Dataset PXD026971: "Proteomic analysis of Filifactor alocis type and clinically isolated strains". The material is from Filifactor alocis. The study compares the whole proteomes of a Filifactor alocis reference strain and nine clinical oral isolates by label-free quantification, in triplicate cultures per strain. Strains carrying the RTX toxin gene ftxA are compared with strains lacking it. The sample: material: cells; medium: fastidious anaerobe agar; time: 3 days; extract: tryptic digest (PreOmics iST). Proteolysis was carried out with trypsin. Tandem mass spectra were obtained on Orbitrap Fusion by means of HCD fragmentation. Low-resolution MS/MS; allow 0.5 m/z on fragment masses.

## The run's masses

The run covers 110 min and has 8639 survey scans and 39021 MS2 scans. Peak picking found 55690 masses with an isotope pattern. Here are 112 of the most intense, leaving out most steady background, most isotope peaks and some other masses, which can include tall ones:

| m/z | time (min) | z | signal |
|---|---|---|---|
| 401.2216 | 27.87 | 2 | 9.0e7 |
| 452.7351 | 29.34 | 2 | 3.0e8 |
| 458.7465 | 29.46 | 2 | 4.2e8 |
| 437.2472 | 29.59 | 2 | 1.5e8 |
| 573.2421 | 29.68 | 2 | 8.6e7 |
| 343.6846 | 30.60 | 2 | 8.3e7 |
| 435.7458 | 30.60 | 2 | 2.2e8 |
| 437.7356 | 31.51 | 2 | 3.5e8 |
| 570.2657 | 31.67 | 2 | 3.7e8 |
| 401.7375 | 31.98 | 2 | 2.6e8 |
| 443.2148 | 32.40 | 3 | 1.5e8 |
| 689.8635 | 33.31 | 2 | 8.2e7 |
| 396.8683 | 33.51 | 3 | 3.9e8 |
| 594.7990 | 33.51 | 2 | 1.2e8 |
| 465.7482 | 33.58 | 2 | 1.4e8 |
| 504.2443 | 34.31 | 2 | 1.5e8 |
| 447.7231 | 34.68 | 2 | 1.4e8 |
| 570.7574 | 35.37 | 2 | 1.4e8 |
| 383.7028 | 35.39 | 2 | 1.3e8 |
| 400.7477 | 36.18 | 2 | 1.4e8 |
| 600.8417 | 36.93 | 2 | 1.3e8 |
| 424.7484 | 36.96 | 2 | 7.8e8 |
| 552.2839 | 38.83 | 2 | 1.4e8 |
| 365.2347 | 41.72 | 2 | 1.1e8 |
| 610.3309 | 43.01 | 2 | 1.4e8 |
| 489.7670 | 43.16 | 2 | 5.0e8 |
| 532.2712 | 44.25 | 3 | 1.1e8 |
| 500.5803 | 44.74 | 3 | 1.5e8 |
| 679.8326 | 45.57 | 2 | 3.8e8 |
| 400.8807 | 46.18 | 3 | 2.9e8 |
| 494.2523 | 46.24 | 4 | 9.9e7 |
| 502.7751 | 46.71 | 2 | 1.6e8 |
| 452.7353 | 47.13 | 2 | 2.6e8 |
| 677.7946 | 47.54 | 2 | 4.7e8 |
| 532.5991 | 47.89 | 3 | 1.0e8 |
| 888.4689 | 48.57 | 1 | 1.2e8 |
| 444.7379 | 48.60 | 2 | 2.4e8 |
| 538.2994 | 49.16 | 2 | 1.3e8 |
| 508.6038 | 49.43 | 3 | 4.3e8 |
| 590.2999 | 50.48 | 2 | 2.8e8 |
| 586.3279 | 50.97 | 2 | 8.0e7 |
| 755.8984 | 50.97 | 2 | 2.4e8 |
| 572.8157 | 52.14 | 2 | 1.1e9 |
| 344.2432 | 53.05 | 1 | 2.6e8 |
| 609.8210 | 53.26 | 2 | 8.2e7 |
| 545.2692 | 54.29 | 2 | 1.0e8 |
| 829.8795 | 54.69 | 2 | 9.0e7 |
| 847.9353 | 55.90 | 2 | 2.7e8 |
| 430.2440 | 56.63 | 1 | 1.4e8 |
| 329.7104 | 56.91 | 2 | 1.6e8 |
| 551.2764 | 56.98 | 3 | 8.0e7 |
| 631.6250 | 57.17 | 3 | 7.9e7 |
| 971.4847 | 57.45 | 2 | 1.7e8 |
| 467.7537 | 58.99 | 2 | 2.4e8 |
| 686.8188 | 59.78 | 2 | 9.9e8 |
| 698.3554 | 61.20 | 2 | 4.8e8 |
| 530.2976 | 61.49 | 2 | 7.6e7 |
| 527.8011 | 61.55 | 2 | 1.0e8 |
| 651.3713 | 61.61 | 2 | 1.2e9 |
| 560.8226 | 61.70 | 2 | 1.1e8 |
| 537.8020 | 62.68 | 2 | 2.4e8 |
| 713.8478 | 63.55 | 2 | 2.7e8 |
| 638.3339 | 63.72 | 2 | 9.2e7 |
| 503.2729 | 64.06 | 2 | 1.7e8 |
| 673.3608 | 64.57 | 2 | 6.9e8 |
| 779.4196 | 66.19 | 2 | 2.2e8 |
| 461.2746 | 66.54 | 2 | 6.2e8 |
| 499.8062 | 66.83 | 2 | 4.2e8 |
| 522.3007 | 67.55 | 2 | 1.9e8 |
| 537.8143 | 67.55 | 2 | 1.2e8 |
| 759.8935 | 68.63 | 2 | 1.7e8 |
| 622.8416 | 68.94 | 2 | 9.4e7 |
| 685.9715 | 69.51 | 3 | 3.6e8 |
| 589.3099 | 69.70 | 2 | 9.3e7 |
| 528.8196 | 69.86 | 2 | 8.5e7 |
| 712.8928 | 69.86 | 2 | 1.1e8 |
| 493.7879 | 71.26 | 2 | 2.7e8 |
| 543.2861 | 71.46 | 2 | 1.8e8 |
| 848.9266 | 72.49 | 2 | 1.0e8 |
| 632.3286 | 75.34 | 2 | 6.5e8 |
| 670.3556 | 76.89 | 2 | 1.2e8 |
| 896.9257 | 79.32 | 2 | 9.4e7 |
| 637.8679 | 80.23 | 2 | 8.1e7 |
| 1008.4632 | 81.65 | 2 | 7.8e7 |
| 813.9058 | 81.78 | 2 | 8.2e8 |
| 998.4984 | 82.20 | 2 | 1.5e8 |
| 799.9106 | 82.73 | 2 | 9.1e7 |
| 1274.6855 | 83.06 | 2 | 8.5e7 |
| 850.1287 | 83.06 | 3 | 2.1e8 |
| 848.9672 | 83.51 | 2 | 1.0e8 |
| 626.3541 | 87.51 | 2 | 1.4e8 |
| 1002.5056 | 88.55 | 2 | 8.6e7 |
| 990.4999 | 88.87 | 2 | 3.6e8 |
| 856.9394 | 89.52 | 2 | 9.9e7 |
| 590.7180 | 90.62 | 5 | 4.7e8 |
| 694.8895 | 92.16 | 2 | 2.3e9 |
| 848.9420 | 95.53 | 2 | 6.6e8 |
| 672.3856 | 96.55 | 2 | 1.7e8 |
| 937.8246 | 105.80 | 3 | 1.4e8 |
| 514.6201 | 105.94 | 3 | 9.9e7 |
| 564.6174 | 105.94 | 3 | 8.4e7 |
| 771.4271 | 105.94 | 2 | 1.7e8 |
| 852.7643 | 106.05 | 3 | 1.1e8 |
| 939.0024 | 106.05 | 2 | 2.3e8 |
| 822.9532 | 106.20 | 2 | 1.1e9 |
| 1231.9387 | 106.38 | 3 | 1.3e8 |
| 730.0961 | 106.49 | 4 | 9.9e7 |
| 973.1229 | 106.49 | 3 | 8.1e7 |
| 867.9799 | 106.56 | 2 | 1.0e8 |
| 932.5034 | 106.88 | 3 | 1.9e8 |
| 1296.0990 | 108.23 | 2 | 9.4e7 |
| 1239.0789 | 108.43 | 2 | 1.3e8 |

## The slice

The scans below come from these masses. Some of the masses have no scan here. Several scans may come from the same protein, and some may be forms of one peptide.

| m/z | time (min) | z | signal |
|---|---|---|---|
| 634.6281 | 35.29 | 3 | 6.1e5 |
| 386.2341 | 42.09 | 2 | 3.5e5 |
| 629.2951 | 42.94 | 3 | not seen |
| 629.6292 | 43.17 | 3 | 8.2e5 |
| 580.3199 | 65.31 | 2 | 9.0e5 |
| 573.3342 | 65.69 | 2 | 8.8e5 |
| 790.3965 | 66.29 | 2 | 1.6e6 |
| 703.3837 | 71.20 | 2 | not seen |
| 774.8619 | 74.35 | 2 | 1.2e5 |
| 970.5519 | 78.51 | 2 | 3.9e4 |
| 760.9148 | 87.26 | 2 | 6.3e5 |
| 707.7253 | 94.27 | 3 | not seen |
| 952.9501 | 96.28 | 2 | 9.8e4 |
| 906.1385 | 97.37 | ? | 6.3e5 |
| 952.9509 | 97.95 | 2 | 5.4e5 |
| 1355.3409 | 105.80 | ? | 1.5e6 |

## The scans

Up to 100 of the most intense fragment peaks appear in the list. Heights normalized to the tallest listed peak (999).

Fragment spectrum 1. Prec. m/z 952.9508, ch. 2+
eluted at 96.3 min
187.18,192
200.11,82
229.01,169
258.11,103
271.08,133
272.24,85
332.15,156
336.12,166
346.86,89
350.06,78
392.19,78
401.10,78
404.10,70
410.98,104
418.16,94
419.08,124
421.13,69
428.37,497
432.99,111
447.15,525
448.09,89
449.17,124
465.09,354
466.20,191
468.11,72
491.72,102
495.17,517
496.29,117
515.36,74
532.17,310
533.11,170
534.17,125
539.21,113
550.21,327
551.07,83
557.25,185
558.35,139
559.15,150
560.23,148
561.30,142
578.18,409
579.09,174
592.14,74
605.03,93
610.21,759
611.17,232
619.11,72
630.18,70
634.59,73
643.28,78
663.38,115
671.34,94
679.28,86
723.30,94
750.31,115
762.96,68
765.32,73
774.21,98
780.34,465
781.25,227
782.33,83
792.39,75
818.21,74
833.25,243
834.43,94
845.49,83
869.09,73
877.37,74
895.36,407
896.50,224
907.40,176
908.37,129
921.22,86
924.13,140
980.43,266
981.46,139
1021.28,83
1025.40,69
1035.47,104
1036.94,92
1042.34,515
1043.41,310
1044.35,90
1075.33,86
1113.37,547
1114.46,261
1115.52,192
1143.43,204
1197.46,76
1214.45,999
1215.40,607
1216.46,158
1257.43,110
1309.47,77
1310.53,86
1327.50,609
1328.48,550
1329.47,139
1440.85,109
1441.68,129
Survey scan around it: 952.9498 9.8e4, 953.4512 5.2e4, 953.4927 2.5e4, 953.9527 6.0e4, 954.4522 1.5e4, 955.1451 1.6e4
Annotation: y4 495.17; y5 +D 610.21; y6 +L 723.30; y7 +G 780.34; y8 +D 895.36; y9 +F 1042.34; y10 +A 1113.37; y10 2+ 557.25; y11 +T 1214.45; y12 +I 1327.50; b3 +EGY 350.06; b4 +D 465.09; b5 +I 578.18; b7 +IT 792.39; y2-NH3 258.11; y3-NH3 421.13; y5-H2O 592.14; y8-H2O 877.37; y9-NH3 1025.40; y11-NH3 1197.46; y12-H2O 1309.47; y12-NH3 1310.53; b3-H2O 332.15; b4-H2O 447.15; b7-H2O 774.21; a5 550.21; b4-H2O M+1 448.09; y4 M+1 496.29; b5 M+1 579.09; y5 M+1 611.17; y7 M+1 781.25; y8 M+1 896.50; y9 M+1 1043.41; y10 M+1 1114.46; y11 M+1 1215.40; y12 M+1 1328.48
ID: EGYDIITAFDGLDGYQK, almost certain
From: Stage 0 sporulation protein A homolog (HMPREF0389_01215, D6GSX8)

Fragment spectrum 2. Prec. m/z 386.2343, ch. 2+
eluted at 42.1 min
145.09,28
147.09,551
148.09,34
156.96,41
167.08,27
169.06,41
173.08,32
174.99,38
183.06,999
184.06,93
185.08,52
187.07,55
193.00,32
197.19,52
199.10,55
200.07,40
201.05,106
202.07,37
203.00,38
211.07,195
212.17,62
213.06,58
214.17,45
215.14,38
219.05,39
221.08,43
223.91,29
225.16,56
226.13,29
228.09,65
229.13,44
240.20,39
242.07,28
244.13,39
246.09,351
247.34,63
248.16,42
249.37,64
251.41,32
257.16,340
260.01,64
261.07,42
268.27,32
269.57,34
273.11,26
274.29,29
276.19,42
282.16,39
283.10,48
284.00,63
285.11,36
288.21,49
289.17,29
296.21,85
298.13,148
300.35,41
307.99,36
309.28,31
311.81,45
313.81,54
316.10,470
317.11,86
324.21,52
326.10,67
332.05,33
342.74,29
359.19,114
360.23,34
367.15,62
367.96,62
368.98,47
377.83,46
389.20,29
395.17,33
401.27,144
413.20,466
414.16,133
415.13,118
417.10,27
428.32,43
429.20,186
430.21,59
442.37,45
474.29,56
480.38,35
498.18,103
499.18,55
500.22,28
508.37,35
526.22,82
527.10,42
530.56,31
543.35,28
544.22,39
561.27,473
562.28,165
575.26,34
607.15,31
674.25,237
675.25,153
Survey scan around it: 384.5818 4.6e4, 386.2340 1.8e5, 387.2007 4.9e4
Annotation: y1 +K 147.09; y2 +V 246.09; y3 +I 359.19; y5 +SD 561.27; y6 +I 674.25; b2 +PI 211.07; b3 +S 298.13; b4 +D 413.20; b5 +I 526.22; b4-H2O 395.17; a2 183.06; y3 M+1 360.23; b4 M+1 414.16; y5 M+1 562.28
ID: PISDIVK, almost certain
From: Stage 0 sporulation protein A homolog (HMPREF0389_01215, D6GSX8)

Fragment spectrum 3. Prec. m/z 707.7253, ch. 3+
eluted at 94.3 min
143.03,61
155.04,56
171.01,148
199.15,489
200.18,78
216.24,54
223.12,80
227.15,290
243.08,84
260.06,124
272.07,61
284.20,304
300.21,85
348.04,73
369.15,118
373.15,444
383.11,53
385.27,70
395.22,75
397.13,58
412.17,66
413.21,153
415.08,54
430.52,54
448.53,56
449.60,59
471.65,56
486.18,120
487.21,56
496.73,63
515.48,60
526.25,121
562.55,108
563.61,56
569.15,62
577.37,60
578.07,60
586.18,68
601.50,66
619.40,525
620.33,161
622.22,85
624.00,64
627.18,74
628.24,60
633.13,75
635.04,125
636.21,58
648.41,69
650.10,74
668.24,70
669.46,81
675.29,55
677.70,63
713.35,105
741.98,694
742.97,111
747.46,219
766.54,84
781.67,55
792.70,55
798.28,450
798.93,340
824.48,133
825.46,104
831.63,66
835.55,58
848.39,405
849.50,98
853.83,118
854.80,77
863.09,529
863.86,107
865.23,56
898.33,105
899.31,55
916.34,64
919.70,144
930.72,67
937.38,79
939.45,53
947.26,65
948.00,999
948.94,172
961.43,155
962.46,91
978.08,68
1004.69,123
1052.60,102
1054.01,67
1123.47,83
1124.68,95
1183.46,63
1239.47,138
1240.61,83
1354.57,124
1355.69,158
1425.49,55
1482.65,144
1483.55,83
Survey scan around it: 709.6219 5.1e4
Annotation: y5 619.40; y6 +K 747.46; y7 +T 848.39; y8 +I 961.43; y9 +Y 1124.68; y9 2+ 562.55; y10 +D 1239.47; y11 +D 1354.57; y11 2+ 677.70; y12 +A 1425.49; y12 2+ 713.35; y13 +G 1482.65; y13 2+ 741.98; y14 2+ +L 798.28; y15 2+ +E 863.09; y16 2+ +L 919.70; y17 2+ +G 948.00; y18 2+ +L 1004.69; b2 +IL 227.15; b3 +G 284.20; b4 +L 397.13; b5 +E 526.25; y15-H2O 2+ 853.83; a2 199.15; a4 369.15; y7 M+1 849.50; y8 M+1 962.46; y10 M+1 1240.61; y13 M+1 1483.55
ID: ILGLELGADDYITKPFSLR, almost certain
From: Stage 0 sporulation protein A homolog (HMPREF0389_01215, D6GSX8)

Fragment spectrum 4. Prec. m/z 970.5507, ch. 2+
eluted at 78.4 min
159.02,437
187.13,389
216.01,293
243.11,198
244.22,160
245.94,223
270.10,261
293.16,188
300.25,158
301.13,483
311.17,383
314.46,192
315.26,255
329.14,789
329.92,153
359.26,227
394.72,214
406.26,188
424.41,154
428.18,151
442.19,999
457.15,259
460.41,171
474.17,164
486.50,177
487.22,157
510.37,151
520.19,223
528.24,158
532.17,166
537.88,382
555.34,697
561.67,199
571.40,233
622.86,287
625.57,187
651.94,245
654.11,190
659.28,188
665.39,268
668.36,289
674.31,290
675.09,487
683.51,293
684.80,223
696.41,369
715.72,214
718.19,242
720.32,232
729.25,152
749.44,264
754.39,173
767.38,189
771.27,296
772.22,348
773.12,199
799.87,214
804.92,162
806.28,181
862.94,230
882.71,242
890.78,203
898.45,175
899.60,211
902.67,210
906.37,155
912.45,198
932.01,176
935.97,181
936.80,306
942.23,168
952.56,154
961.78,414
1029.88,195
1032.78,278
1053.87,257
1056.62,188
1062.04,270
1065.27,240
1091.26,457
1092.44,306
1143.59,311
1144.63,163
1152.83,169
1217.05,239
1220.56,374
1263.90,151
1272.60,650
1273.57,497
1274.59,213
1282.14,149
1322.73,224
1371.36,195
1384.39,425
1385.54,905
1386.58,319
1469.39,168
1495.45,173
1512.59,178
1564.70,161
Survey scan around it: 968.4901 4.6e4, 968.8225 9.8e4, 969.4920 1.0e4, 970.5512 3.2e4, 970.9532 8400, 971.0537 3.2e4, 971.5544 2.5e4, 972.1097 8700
Annotation: y3 +IVK 359.26; y4 +D 474.17; y6 +IS 674.31; y7 +P 771.27; y8 +K 899.60; y10 +DE 1143.59; y11 +E 1272.60; y12 +I 1385.54; y15 2+ +ILI 862.94; b2 +NT 216.01; b3 +I 329.14; b4 +L 442.19; b5 +I 555.34; b6 +I 668.36; b8 +ED 912.45; y7-NH3 754.39; b3-H2O 311.17; b14-NH3 1564.70; a3 301.13; precursor-H2O 2+ 961.78; y10 M+1 1144.63; y11 M+1 1273.57; y12 M+1 1386.58
ID: NTILIIEDEKPISDIVK, almost certain
From: Stage 0 sporulation protein A homolog (HMPREF0389_01215, D6GSX8)

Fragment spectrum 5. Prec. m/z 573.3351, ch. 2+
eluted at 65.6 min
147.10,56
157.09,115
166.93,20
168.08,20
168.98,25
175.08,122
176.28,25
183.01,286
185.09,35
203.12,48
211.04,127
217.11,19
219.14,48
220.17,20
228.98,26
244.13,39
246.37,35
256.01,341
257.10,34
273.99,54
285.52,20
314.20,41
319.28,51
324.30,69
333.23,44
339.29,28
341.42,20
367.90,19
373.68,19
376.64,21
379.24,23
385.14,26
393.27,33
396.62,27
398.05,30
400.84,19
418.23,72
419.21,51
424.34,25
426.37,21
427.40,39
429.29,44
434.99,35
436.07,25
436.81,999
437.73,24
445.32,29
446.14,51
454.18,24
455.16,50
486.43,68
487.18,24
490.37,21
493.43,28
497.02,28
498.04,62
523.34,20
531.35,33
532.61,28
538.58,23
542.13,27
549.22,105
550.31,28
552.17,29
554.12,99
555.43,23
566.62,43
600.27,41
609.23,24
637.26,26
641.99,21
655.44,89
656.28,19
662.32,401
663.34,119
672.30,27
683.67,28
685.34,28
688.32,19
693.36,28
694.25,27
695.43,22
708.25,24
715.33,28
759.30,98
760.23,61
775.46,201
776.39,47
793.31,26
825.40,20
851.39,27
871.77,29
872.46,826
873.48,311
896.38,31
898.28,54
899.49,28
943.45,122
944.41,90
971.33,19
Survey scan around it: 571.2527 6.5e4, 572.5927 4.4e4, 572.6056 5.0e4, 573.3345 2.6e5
Annotation: y3 +TAK 319.28; y4 +V 418.23; y5 +M 549.22; y6 +I 662.32; y7 +I 775.46; y8 +P 872.46; y8 2+ 436.81; b2 +SS 175.08; b2-H2O 157.09; b3-H2O 256.01; y5 M+1 550.31; y6 M+1 663.34; y7 M+1 776.39; y8 M+1 873.48
ID: SSVPIIMVTAK, almost certain
From: Stage 0 sporulation protein A homolog (HMPREF0389_01215, D6GSX8)

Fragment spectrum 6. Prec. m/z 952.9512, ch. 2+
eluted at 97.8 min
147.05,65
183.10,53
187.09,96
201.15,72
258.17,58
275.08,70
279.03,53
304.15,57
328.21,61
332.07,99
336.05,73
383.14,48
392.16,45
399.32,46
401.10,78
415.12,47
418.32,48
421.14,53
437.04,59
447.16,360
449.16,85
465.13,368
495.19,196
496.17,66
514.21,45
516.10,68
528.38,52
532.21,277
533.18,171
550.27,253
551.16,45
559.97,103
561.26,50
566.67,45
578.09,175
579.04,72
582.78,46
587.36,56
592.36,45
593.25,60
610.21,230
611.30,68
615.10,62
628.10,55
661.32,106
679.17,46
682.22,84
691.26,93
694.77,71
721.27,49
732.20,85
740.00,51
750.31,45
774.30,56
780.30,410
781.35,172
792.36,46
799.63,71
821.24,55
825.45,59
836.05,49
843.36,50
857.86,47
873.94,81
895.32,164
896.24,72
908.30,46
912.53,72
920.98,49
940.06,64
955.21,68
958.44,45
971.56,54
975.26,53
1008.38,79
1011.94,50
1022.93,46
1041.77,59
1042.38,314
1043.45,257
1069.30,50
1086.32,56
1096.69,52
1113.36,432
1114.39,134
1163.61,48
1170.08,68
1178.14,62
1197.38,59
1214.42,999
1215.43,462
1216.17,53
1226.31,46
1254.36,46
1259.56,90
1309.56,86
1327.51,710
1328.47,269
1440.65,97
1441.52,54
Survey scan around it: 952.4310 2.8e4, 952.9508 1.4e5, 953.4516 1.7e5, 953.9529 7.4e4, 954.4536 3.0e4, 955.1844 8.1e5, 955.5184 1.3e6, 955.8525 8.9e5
Same precursor as scan 1, but 2 min later. Recurring here: that scan's y4, y5, y7, y8, y9, y10, y11 and y12.
Annotation: y1 +K 147.05; y2 +Q 275.08; y4 +GY 495.19; y5 +D 610.21; y7 +GL 780.30; y8 +D 895.32; y9 +F 1042.38; y10 +A 1113.36; y11 +T 1214.42; y12 +I 1327.51; y13 +I 1440.65; b2 +EG 187.09; b4 +YD 465.13; b5 +I 578.09; b6 +I 691.26; b7 +T 792.36; y3-NH3 421.14; y5-NH3 593.25; y12-H2O 1309.56; b3-H2O 332.07; b4-H2O 447.16; b7-H2O 774.30; a4 437.04; a5 550.27; y4 M+1 496.17; b5 M+1 579.04; y5 M+1 611.30; y7 M+1 781.35; y8 M+1 896.24; y9 M+1 1043.45; y10 M+1 1114.39; y11 M+1 1215.43; y12 M+1 1328.47; y13 M+1 1441.52
ID: EGYDIITAFDGLDGYQK, almost certain
From: Stage 0 sporulation protein A homolog (HMPREF0389_01215, D6GSX8)

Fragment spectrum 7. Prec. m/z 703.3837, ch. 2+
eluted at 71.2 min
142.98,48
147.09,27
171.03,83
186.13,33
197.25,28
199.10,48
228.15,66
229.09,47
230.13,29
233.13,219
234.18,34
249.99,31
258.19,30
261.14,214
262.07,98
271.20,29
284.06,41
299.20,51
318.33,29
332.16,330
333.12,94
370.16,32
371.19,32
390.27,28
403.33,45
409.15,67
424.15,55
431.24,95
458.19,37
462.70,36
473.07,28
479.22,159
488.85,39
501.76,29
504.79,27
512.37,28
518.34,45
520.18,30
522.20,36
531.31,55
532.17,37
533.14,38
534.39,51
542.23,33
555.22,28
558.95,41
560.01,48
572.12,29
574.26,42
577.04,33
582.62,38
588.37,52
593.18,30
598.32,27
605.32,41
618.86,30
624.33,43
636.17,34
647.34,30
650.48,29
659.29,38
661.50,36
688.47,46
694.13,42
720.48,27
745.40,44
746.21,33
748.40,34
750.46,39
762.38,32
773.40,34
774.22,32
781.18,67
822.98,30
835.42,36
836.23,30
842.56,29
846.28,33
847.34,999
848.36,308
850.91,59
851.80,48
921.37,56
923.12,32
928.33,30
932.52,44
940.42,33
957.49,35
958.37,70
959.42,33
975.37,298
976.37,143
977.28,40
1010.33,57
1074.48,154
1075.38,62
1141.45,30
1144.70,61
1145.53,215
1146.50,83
Annotation: y2 +SR 262.07; y3 +F 409.15; y7 847.34; y8 +Q 975.37; y9 +V 1074.48; y10 +A 1145.53; b2 +FL 261.14; b3 +A 332.16; b4 +V 431.24; y8-H2O 957.49; y8-NH3 958.37; y8-H2O 2+ 479.22; b5-NH3 542.23; a2 233.13; a5 531.31; y7 M+1 848.36; y8-NH3 M+1 959.42; y8 M+1 976.37; y9 M+1 1075.38; y10 M+1 1146.50
ID: FLAVQPNQVFSR, almost certain
From: Stage 0 sporulation protein A homolog (HMPREF0389_01215, D6GSX8)

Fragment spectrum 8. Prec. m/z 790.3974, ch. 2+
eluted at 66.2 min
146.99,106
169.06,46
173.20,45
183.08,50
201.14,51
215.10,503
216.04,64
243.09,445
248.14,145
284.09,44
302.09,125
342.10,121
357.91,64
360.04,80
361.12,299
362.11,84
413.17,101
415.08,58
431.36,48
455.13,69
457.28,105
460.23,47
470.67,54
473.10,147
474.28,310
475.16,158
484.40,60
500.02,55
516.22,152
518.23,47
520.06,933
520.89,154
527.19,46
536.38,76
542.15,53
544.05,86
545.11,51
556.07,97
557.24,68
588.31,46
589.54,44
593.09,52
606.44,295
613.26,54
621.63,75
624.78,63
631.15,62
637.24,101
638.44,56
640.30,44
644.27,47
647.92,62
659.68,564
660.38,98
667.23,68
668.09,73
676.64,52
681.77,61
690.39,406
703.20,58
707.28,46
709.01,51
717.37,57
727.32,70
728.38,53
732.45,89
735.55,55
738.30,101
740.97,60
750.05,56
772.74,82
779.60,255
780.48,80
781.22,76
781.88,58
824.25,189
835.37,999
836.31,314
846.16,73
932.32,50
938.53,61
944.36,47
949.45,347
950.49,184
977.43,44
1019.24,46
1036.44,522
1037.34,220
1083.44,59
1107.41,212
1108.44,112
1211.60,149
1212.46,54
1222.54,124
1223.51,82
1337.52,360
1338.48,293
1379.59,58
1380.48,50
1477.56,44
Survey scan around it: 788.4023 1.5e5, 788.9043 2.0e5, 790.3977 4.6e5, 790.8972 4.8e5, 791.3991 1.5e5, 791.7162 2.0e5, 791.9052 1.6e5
Annotation: y1 +K 146.99; y2 +T 248.14; y3 +L 361.12; y4 +I 474.28; y5 +Y 637.24; y6 +T 738.30; y7 +P 835.37; y8 +N 949.45; y9 +S 1036.44; y10 +A 1107.41; y11 +D 1222.54; y12 +D 1337.52; b2 +LE 243.09; b4 +DD 473.10; b5 +A 544.05; b6 +S 631.15; y4-NH3 457.28; y8-NH3 932.32; y12-H2O 2+ 660.38; b4-H2O 455.13; b6-H2O 613.26; b7-H2O 727.32; b8-H2O 824.25; a2 215.10; a5 516.22; y3 M+1 362.11; y7 M+1 836.31; y8 M+1 950.49; y9 M+1 1037.34; y10 M+1 1108.44; y11 M+1 1223.51; y12 M+1 1338.48
ID: LEDDASNPTYILTK, almost certain
From: Stage 0 sporulation protein A homolog (HMPREF0389_01215, D6GSX8)

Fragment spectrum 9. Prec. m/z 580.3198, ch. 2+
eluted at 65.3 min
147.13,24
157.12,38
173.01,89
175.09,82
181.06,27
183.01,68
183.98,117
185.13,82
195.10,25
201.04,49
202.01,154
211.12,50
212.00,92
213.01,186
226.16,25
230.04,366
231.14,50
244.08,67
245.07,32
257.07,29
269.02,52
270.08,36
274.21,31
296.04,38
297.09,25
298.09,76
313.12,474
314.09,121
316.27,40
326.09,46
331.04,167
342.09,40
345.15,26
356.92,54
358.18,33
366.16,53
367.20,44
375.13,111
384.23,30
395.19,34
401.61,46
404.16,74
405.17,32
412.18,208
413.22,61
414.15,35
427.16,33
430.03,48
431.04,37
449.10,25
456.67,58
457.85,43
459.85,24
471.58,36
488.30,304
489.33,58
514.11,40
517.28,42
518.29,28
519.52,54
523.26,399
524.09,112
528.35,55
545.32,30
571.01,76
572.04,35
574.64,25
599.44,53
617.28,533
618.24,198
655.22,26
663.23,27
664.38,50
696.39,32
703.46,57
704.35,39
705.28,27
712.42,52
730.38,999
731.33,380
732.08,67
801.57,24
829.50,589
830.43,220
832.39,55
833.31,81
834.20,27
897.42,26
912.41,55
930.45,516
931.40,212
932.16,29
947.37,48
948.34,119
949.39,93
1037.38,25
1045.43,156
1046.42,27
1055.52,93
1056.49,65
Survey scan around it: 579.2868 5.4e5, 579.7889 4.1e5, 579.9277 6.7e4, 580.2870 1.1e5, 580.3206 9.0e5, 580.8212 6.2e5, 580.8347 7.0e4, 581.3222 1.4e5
Annotation: y1 +R 175.09; y2 +V 274.21; y3 +T 375.13; y4 +L 488.30; y5 +E 617.28; y6 +L 730.38; y7 +V 829.50; y8 +T 930.45; y9 +D 1045.43; y9 2+ 523.26; b2 +ND 230.04; b3 +T 331.04; b4 +V 430.03; y2-NH3 257.07; y3-NH3 358.18; y6-H2O 712.42; b2-H2O 212.00; b2-NH3 213.01; b3-H2O 313.12; b4-H2O 412.18; b6-NH3 655.22; a2 202.01; y4 M+1 489.33; y5 M+1 618.24; y6 M+1 731.33; y7 M+1 830.43; y8 M+1 931.40; y9 M+1 1046.42
ID: NDTVLELTVR, almost certain
From: Stage 0 sporulation protein A homolog (HMPREF0389_01215, D6GSX8)

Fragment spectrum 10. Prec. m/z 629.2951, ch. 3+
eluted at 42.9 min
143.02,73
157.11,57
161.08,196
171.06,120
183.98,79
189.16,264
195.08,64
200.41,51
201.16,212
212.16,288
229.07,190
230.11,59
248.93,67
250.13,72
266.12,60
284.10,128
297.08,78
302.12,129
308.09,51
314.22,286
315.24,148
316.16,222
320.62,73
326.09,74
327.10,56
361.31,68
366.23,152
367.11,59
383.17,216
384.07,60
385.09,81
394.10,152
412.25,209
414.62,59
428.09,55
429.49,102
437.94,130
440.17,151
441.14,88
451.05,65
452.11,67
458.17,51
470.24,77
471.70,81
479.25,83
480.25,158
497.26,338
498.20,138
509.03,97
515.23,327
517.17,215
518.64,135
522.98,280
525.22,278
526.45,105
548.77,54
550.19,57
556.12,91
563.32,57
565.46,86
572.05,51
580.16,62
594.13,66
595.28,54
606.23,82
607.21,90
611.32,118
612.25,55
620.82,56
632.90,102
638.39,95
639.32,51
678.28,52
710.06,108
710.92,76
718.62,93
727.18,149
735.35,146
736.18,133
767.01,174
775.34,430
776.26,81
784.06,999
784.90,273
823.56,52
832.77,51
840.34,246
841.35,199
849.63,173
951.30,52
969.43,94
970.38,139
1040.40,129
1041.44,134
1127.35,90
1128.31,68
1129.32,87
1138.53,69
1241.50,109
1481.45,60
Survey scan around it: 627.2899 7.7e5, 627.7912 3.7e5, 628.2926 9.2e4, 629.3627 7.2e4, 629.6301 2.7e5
Annotation: y2 +HK 284.10; y3 +Q 412.25; y4 +I 525.22; y5 +L 638.39; y7 +SD 840.34; y8 +E 969.43; y9 +A 1040.40; y10 +S 1127.35; y11 +N 1241.50; y12 2+ +N 678.28; y14 2+ +PN 784.06; y15 2+ +M 849.63; b2 +TS 189.16; y3-H2O 394.10; b2-H2O 171.06; b3-H2O 302.12; a2 161.08; y13 2+ or y6-H2O 735.35; y14-NH3 2+ or y14-H2O 2+ 775.34; y5 M+1 639.32; y10 M+1 1128.31
ID: TSMPNNNSAESDLIQHK, almost certain
From: Stage 0 sporulation protein A homolog (HMPREF0389_01215, D6GSX8)

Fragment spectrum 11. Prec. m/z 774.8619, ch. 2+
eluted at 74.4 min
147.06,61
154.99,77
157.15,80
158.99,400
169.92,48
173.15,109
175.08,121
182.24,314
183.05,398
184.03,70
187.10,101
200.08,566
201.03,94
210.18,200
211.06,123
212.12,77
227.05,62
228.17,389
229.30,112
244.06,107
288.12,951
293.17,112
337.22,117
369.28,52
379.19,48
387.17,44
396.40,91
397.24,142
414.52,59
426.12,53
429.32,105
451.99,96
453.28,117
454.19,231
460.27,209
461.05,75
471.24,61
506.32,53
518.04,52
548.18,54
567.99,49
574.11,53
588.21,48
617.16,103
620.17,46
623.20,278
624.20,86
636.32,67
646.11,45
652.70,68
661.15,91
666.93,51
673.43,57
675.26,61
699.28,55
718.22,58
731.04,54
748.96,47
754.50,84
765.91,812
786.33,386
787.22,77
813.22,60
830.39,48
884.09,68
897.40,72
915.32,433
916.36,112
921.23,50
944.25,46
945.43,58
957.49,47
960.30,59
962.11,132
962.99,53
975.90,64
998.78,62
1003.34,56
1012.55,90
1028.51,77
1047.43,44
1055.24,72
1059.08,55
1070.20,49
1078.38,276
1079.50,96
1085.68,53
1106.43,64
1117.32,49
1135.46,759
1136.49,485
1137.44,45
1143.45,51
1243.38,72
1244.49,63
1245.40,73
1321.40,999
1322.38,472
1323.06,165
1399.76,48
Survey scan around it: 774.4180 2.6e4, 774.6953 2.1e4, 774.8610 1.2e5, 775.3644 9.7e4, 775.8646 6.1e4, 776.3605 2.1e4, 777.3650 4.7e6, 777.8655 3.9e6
Annotation: y1 +R 175.08; y2 +I 288.12; y4 +GD 460.27; y5 +Y 623.20; y6 +Y 786.33; y7 +E 915.32; y8 +Y 1078.38; y9 +G 1135.46; y10 +W 1321.40; y10 2+ 661.15; b2 +QV 228.17; b4 +WG 471.24; y1-H2O 157.15; y7-H2O 897.40; b2-H2O 210.18; b3-NH3 397.24; b4-H2O 453.28; b4-NH3 454.19; b5-NH3 617.16; b10-H2O 1243.38; a2 200.08; precursor-H2O 2+ 765.91; imm W 158.99; y5 M+1 624.20; y6 M+1 787.22; y7 M+1 916.36; y8 M+1 1079.50; y9 M+1 1136.49; y10 M+1 1322.38
ID: QVWGYEYYGDIR, almost certain
From: Stage 0 sporulation protein A homolog (HMPREF0389_01215, D6GSX8)

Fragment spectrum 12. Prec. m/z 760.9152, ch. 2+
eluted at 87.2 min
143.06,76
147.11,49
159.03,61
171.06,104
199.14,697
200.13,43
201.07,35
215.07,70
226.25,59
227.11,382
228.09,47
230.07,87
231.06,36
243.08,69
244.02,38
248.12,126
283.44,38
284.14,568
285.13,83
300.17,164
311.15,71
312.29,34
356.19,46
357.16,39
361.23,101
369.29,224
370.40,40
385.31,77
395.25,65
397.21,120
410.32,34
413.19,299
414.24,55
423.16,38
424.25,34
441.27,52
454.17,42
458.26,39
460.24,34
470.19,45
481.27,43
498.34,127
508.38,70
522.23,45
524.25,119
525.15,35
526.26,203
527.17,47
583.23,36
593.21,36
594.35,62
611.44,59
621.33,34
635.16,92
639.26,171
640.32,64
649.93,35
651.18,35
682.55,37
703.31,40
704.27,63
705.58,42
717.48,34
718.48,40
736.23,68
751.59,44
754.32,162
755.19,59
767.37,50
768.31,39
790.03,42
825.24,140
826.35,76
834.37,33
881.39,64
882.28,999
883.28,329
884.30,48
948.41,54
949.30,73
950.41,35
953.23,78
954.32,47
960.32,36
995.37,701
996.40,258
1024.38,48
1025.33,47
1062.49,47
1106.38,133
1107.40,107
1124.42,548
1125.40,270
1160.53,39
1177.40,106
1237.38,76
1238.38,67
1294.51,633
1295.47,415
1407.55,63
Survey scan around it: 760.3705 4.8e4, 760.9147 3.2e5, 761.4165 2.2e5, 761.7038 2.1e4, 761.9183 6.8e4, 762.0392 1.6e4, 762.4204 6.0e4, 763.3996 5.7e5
Compared with scan 3, this peptide measures about 600.34 Da lighter. The peaks in common include scan 3's b2, b3, b4 and b5. Shifted by that mass: scan 3's y6 to 147.11 (y1 here), y7 to 248.12 (y2 here), y8 to 361.23 (y3 here), y9 to 524.25 (y4 here), y11 to 754.32 (y6 here).
Annotation: y1 +K 147.11; y2 +T 248.12; y3 +I 361.23; y4 +Y 524.25; y6 +DD 754.32; y7 +A 825.24; y7 2+ 413.19; y8 +G 882.28; y9 +L 995.37; y10 +E 1124.42; y12 +GL 1294.51; y13 2+ +L 704.27; b2 +IL 227.11; b3 +G 284.14; b4 +L 397.21; b5 +E 526.26; b8 +LGA 767.37; b11 +DDY 1160.53; y2-H2O 230.07; y6-H2O 736.23; y10-H2O 1106.38; b5-H2O 508.38; a2 199.14; a4 369.29; a6 611.44; y9 2+ or a5 498.34; y5 or b6 639.26; y4 M+1 525.15; b5 M+1 527.17; y6 M+1 755.19; y7 M+1 826.35; y8 M+1 883.28; y9 M+1 996.40; y10-H2O M+1 1107.40; y10 M+1 1125.40; y12 M+1 1295.47
ID: ILGLELGADDYITK, almost certain
From: Stage 0 sporulation protein A homolog (HMPREF0389_01215, D6GSX8)

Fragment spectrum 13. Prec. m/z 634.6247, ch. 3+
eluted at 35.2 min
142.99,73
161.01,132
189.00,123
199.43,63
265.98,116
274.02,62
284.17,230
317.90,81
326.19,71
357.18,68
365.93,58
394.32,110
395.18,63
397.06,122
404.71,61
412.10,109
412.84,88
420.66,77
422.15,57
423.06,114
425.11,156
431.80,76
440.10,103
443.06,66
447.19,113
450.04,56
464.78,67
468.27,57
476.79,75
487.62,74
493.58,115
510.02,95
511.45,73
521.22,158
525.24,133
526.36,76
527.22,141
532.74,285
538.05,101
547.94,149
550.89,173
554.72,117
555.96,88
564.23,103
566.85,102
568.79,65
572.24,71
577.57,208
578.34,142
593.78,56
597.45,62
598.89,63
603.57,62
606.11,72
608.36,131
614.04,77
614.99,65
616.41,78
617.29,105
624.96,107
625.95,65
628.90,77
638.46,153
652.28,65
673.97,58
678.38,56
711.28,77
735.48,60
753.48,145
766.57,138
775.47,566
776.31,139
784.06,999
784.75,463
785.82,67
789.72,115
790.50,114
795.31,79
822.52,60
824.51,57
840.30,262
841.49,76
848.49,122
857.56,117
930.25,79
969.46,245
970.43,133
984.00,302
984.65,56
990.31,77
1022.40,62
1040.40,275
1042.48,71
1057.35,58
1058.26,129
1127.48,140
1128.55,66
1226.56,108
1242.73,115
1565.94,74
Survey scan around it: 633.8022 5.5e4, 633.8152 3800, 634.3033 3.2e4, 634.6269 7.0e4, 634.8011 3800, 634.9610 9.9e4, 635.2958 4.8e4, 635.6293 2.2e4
Against scan 10, the neutral mass is about 15.99 Da heavier. Shared peaks include that scan's y4, y5, y7, y8, y9, y10, y12 2+ and y14 2+. Moved by the same mass, divided by the ion's charge: scan 10's y15 2+ to 857.56.
Annotation: y2 +HK 284.17; y3 +Q 412.10; y4 +I 525.24; y5 +L 638.46; y6 +D 753.48; y7 +S 840.30; y7 2+ 420.66; y8 +E 969.46; y9 +A 1040.40; y9 2+ 521.22; y10 +S 1127.48; y10 2+ 564.23; y12 2+ +NN 678.38; y14 2+ +PN 784.06; y15 2+ +M[+15.9949] 857.56; b2 +TS 189.00; b8 2+ 431.80; y7-H2O 822.52; y15-H2O 2+ 848.49; a2 161.01; b7 or y14-NH3 2+ 775.47; y7 M+1 841.49; y8 M+1 970.43; y10 M+1 1128.55
ID: TSM[+15.9949]PNNNSAESDLIQHK, almost certain
From: Stage 0 sporulation protein A homolog (HMPREF0389_01215, D6GSX8)

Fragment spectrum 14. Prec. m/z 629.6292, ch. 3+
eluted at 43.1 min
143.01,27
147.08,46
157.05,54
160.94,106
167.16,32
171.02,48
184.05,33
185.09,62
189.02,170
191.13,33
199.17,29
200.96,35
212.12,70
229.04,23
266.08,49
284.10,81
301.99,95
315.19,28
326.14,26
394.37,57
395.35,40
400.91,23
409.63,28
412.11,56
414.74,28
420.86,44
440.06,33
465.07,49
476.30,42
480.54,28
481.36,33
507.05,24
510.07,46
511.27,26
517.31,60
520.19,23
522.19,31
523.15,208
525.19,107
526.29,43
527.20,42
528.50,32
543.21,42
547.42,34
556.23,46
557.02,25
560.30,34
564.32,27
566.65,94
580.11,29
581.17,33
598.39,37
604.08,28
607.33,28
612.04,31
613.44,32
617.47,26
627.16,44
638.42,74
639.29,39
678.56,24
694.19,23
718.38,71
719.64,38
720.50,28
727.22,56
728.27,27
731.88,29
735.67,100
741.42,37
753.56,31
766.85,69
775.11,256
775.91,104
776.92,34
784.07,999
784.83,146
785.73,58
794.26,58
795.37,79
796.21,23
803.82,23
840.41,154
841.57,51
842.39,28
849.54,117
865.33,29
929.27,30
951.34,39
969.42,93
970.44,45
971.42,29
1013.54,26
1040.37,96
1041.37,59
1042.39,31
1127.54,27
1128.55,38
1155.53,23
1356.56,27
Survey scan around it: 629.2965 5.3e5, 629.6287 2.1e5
Annotation: y1 +K 147.08; y2 +H 284.10; y3 +Q 412.11; y4 +I 525.19; y5 +L 638.42; y7 +SD 840.41; y8 +E 969.42; y9 +A 1040.37; y10 +S 1127.54; y10 2+ 564.32; y13 2+ +NNN 735.67; y14 2+ +P 784.07; y14 3+ 523.15; y15 2+ +M 849.54; y15 3+ 566.65; b2 +TS 189.02; b2-H2O 171.02; b3-H2O 301.99; b6-H2O 627.16; a2 160.94; y14-H2O 2+ or y14-NH3 2+ 775.11; y4 M+1 526.29; y5 M+1 639.29; y7 M+1 841.57; y8 M+1 970.44; y9 M+1 1041.37
ID: TSMPNNNSAESDLIQHK selected as M+1, almost certain
From: Stage 0 sporulation protein A homolog (HMPREF0389_01215, D6GSX8)

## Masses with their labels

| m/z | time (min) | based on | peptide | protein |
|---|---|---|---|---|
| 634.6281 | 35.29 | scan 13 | TSM[+15.9949]PNNNSAESDLIQHK | Stage 0 sporulation protein A homolog (D6GSX8) |
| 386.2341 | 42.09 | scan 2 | PISDIVK | Stage 0 sporulation protein A homolog (D6GSX8) |
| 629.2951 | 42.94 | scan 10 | TSMPNNNSAESDLIQHK | Stage 0 sporulation protein A homolog (D6GSX8) |
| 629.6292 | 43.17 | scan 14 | TSMPNNNSAESDLIQHK selected as M+1 | Stage 0 sporulation protein A homolog (D6GSX8) |
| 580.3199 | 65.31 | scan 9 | NDTVLELTVR | Stage 0 sporulation protein A homolog (D6GSX8) |
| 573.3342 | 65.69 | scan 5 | SSVPIIMVTAK | Stage 0 sporulation protein A homolog (D6GSX8) |
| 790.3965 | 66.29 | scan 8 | LEDDASNPTYILTK | Stage 0 sporulation protein A homolog (D6GSX8) |
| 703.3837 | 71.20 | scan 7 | FLAVQPNQVFSR | Stage 0 sporulation protein A homolog (D6GSX8) |
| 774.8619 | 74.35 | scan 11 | QVWGYEYYGDIR | Stage 0 sporulation protein A homolog (D6GSX8) |
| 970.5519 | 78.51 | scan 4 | NTILIIEDEKPISDIVK | Stage 0 sporulation protein A homolog (D6GSX8) |
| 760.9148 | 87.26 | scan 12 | ILGLELGADDYITK | Stage 0 sporulation protein A homolog (D6GSX8) |
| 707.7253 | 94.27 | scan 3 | ILGLELGADDYITKPFSLR | Stage 0 sporulation protein A homolog (D6GSX8) |
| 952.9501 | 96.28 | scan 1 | EGYDIITAFDGLDGYQK | Stage 0 sporulation protein A homolog (D6GSX8) |
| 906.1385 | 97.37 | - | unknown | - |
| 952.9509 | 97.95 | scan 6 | EGYDIITAFDGLDGYQK | Stage 0 sporulation protein A homolog (D6GSX8) |
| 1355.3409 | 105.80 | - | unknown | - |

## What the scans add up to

- Scans 1, 2, 3, 4, 5, 6, 7, 8, 9, 10, 11, 12, 13 and 14: 11 peptides of Stage 0 sporulation protein A homolog (HMPREF0389_01215, D6GSX8). These scans cover residues 3-19, 25-41, 72-82, 89-107, 120-136, 150-159, 166-177, 183-194 and 207-220 of its 230 residues.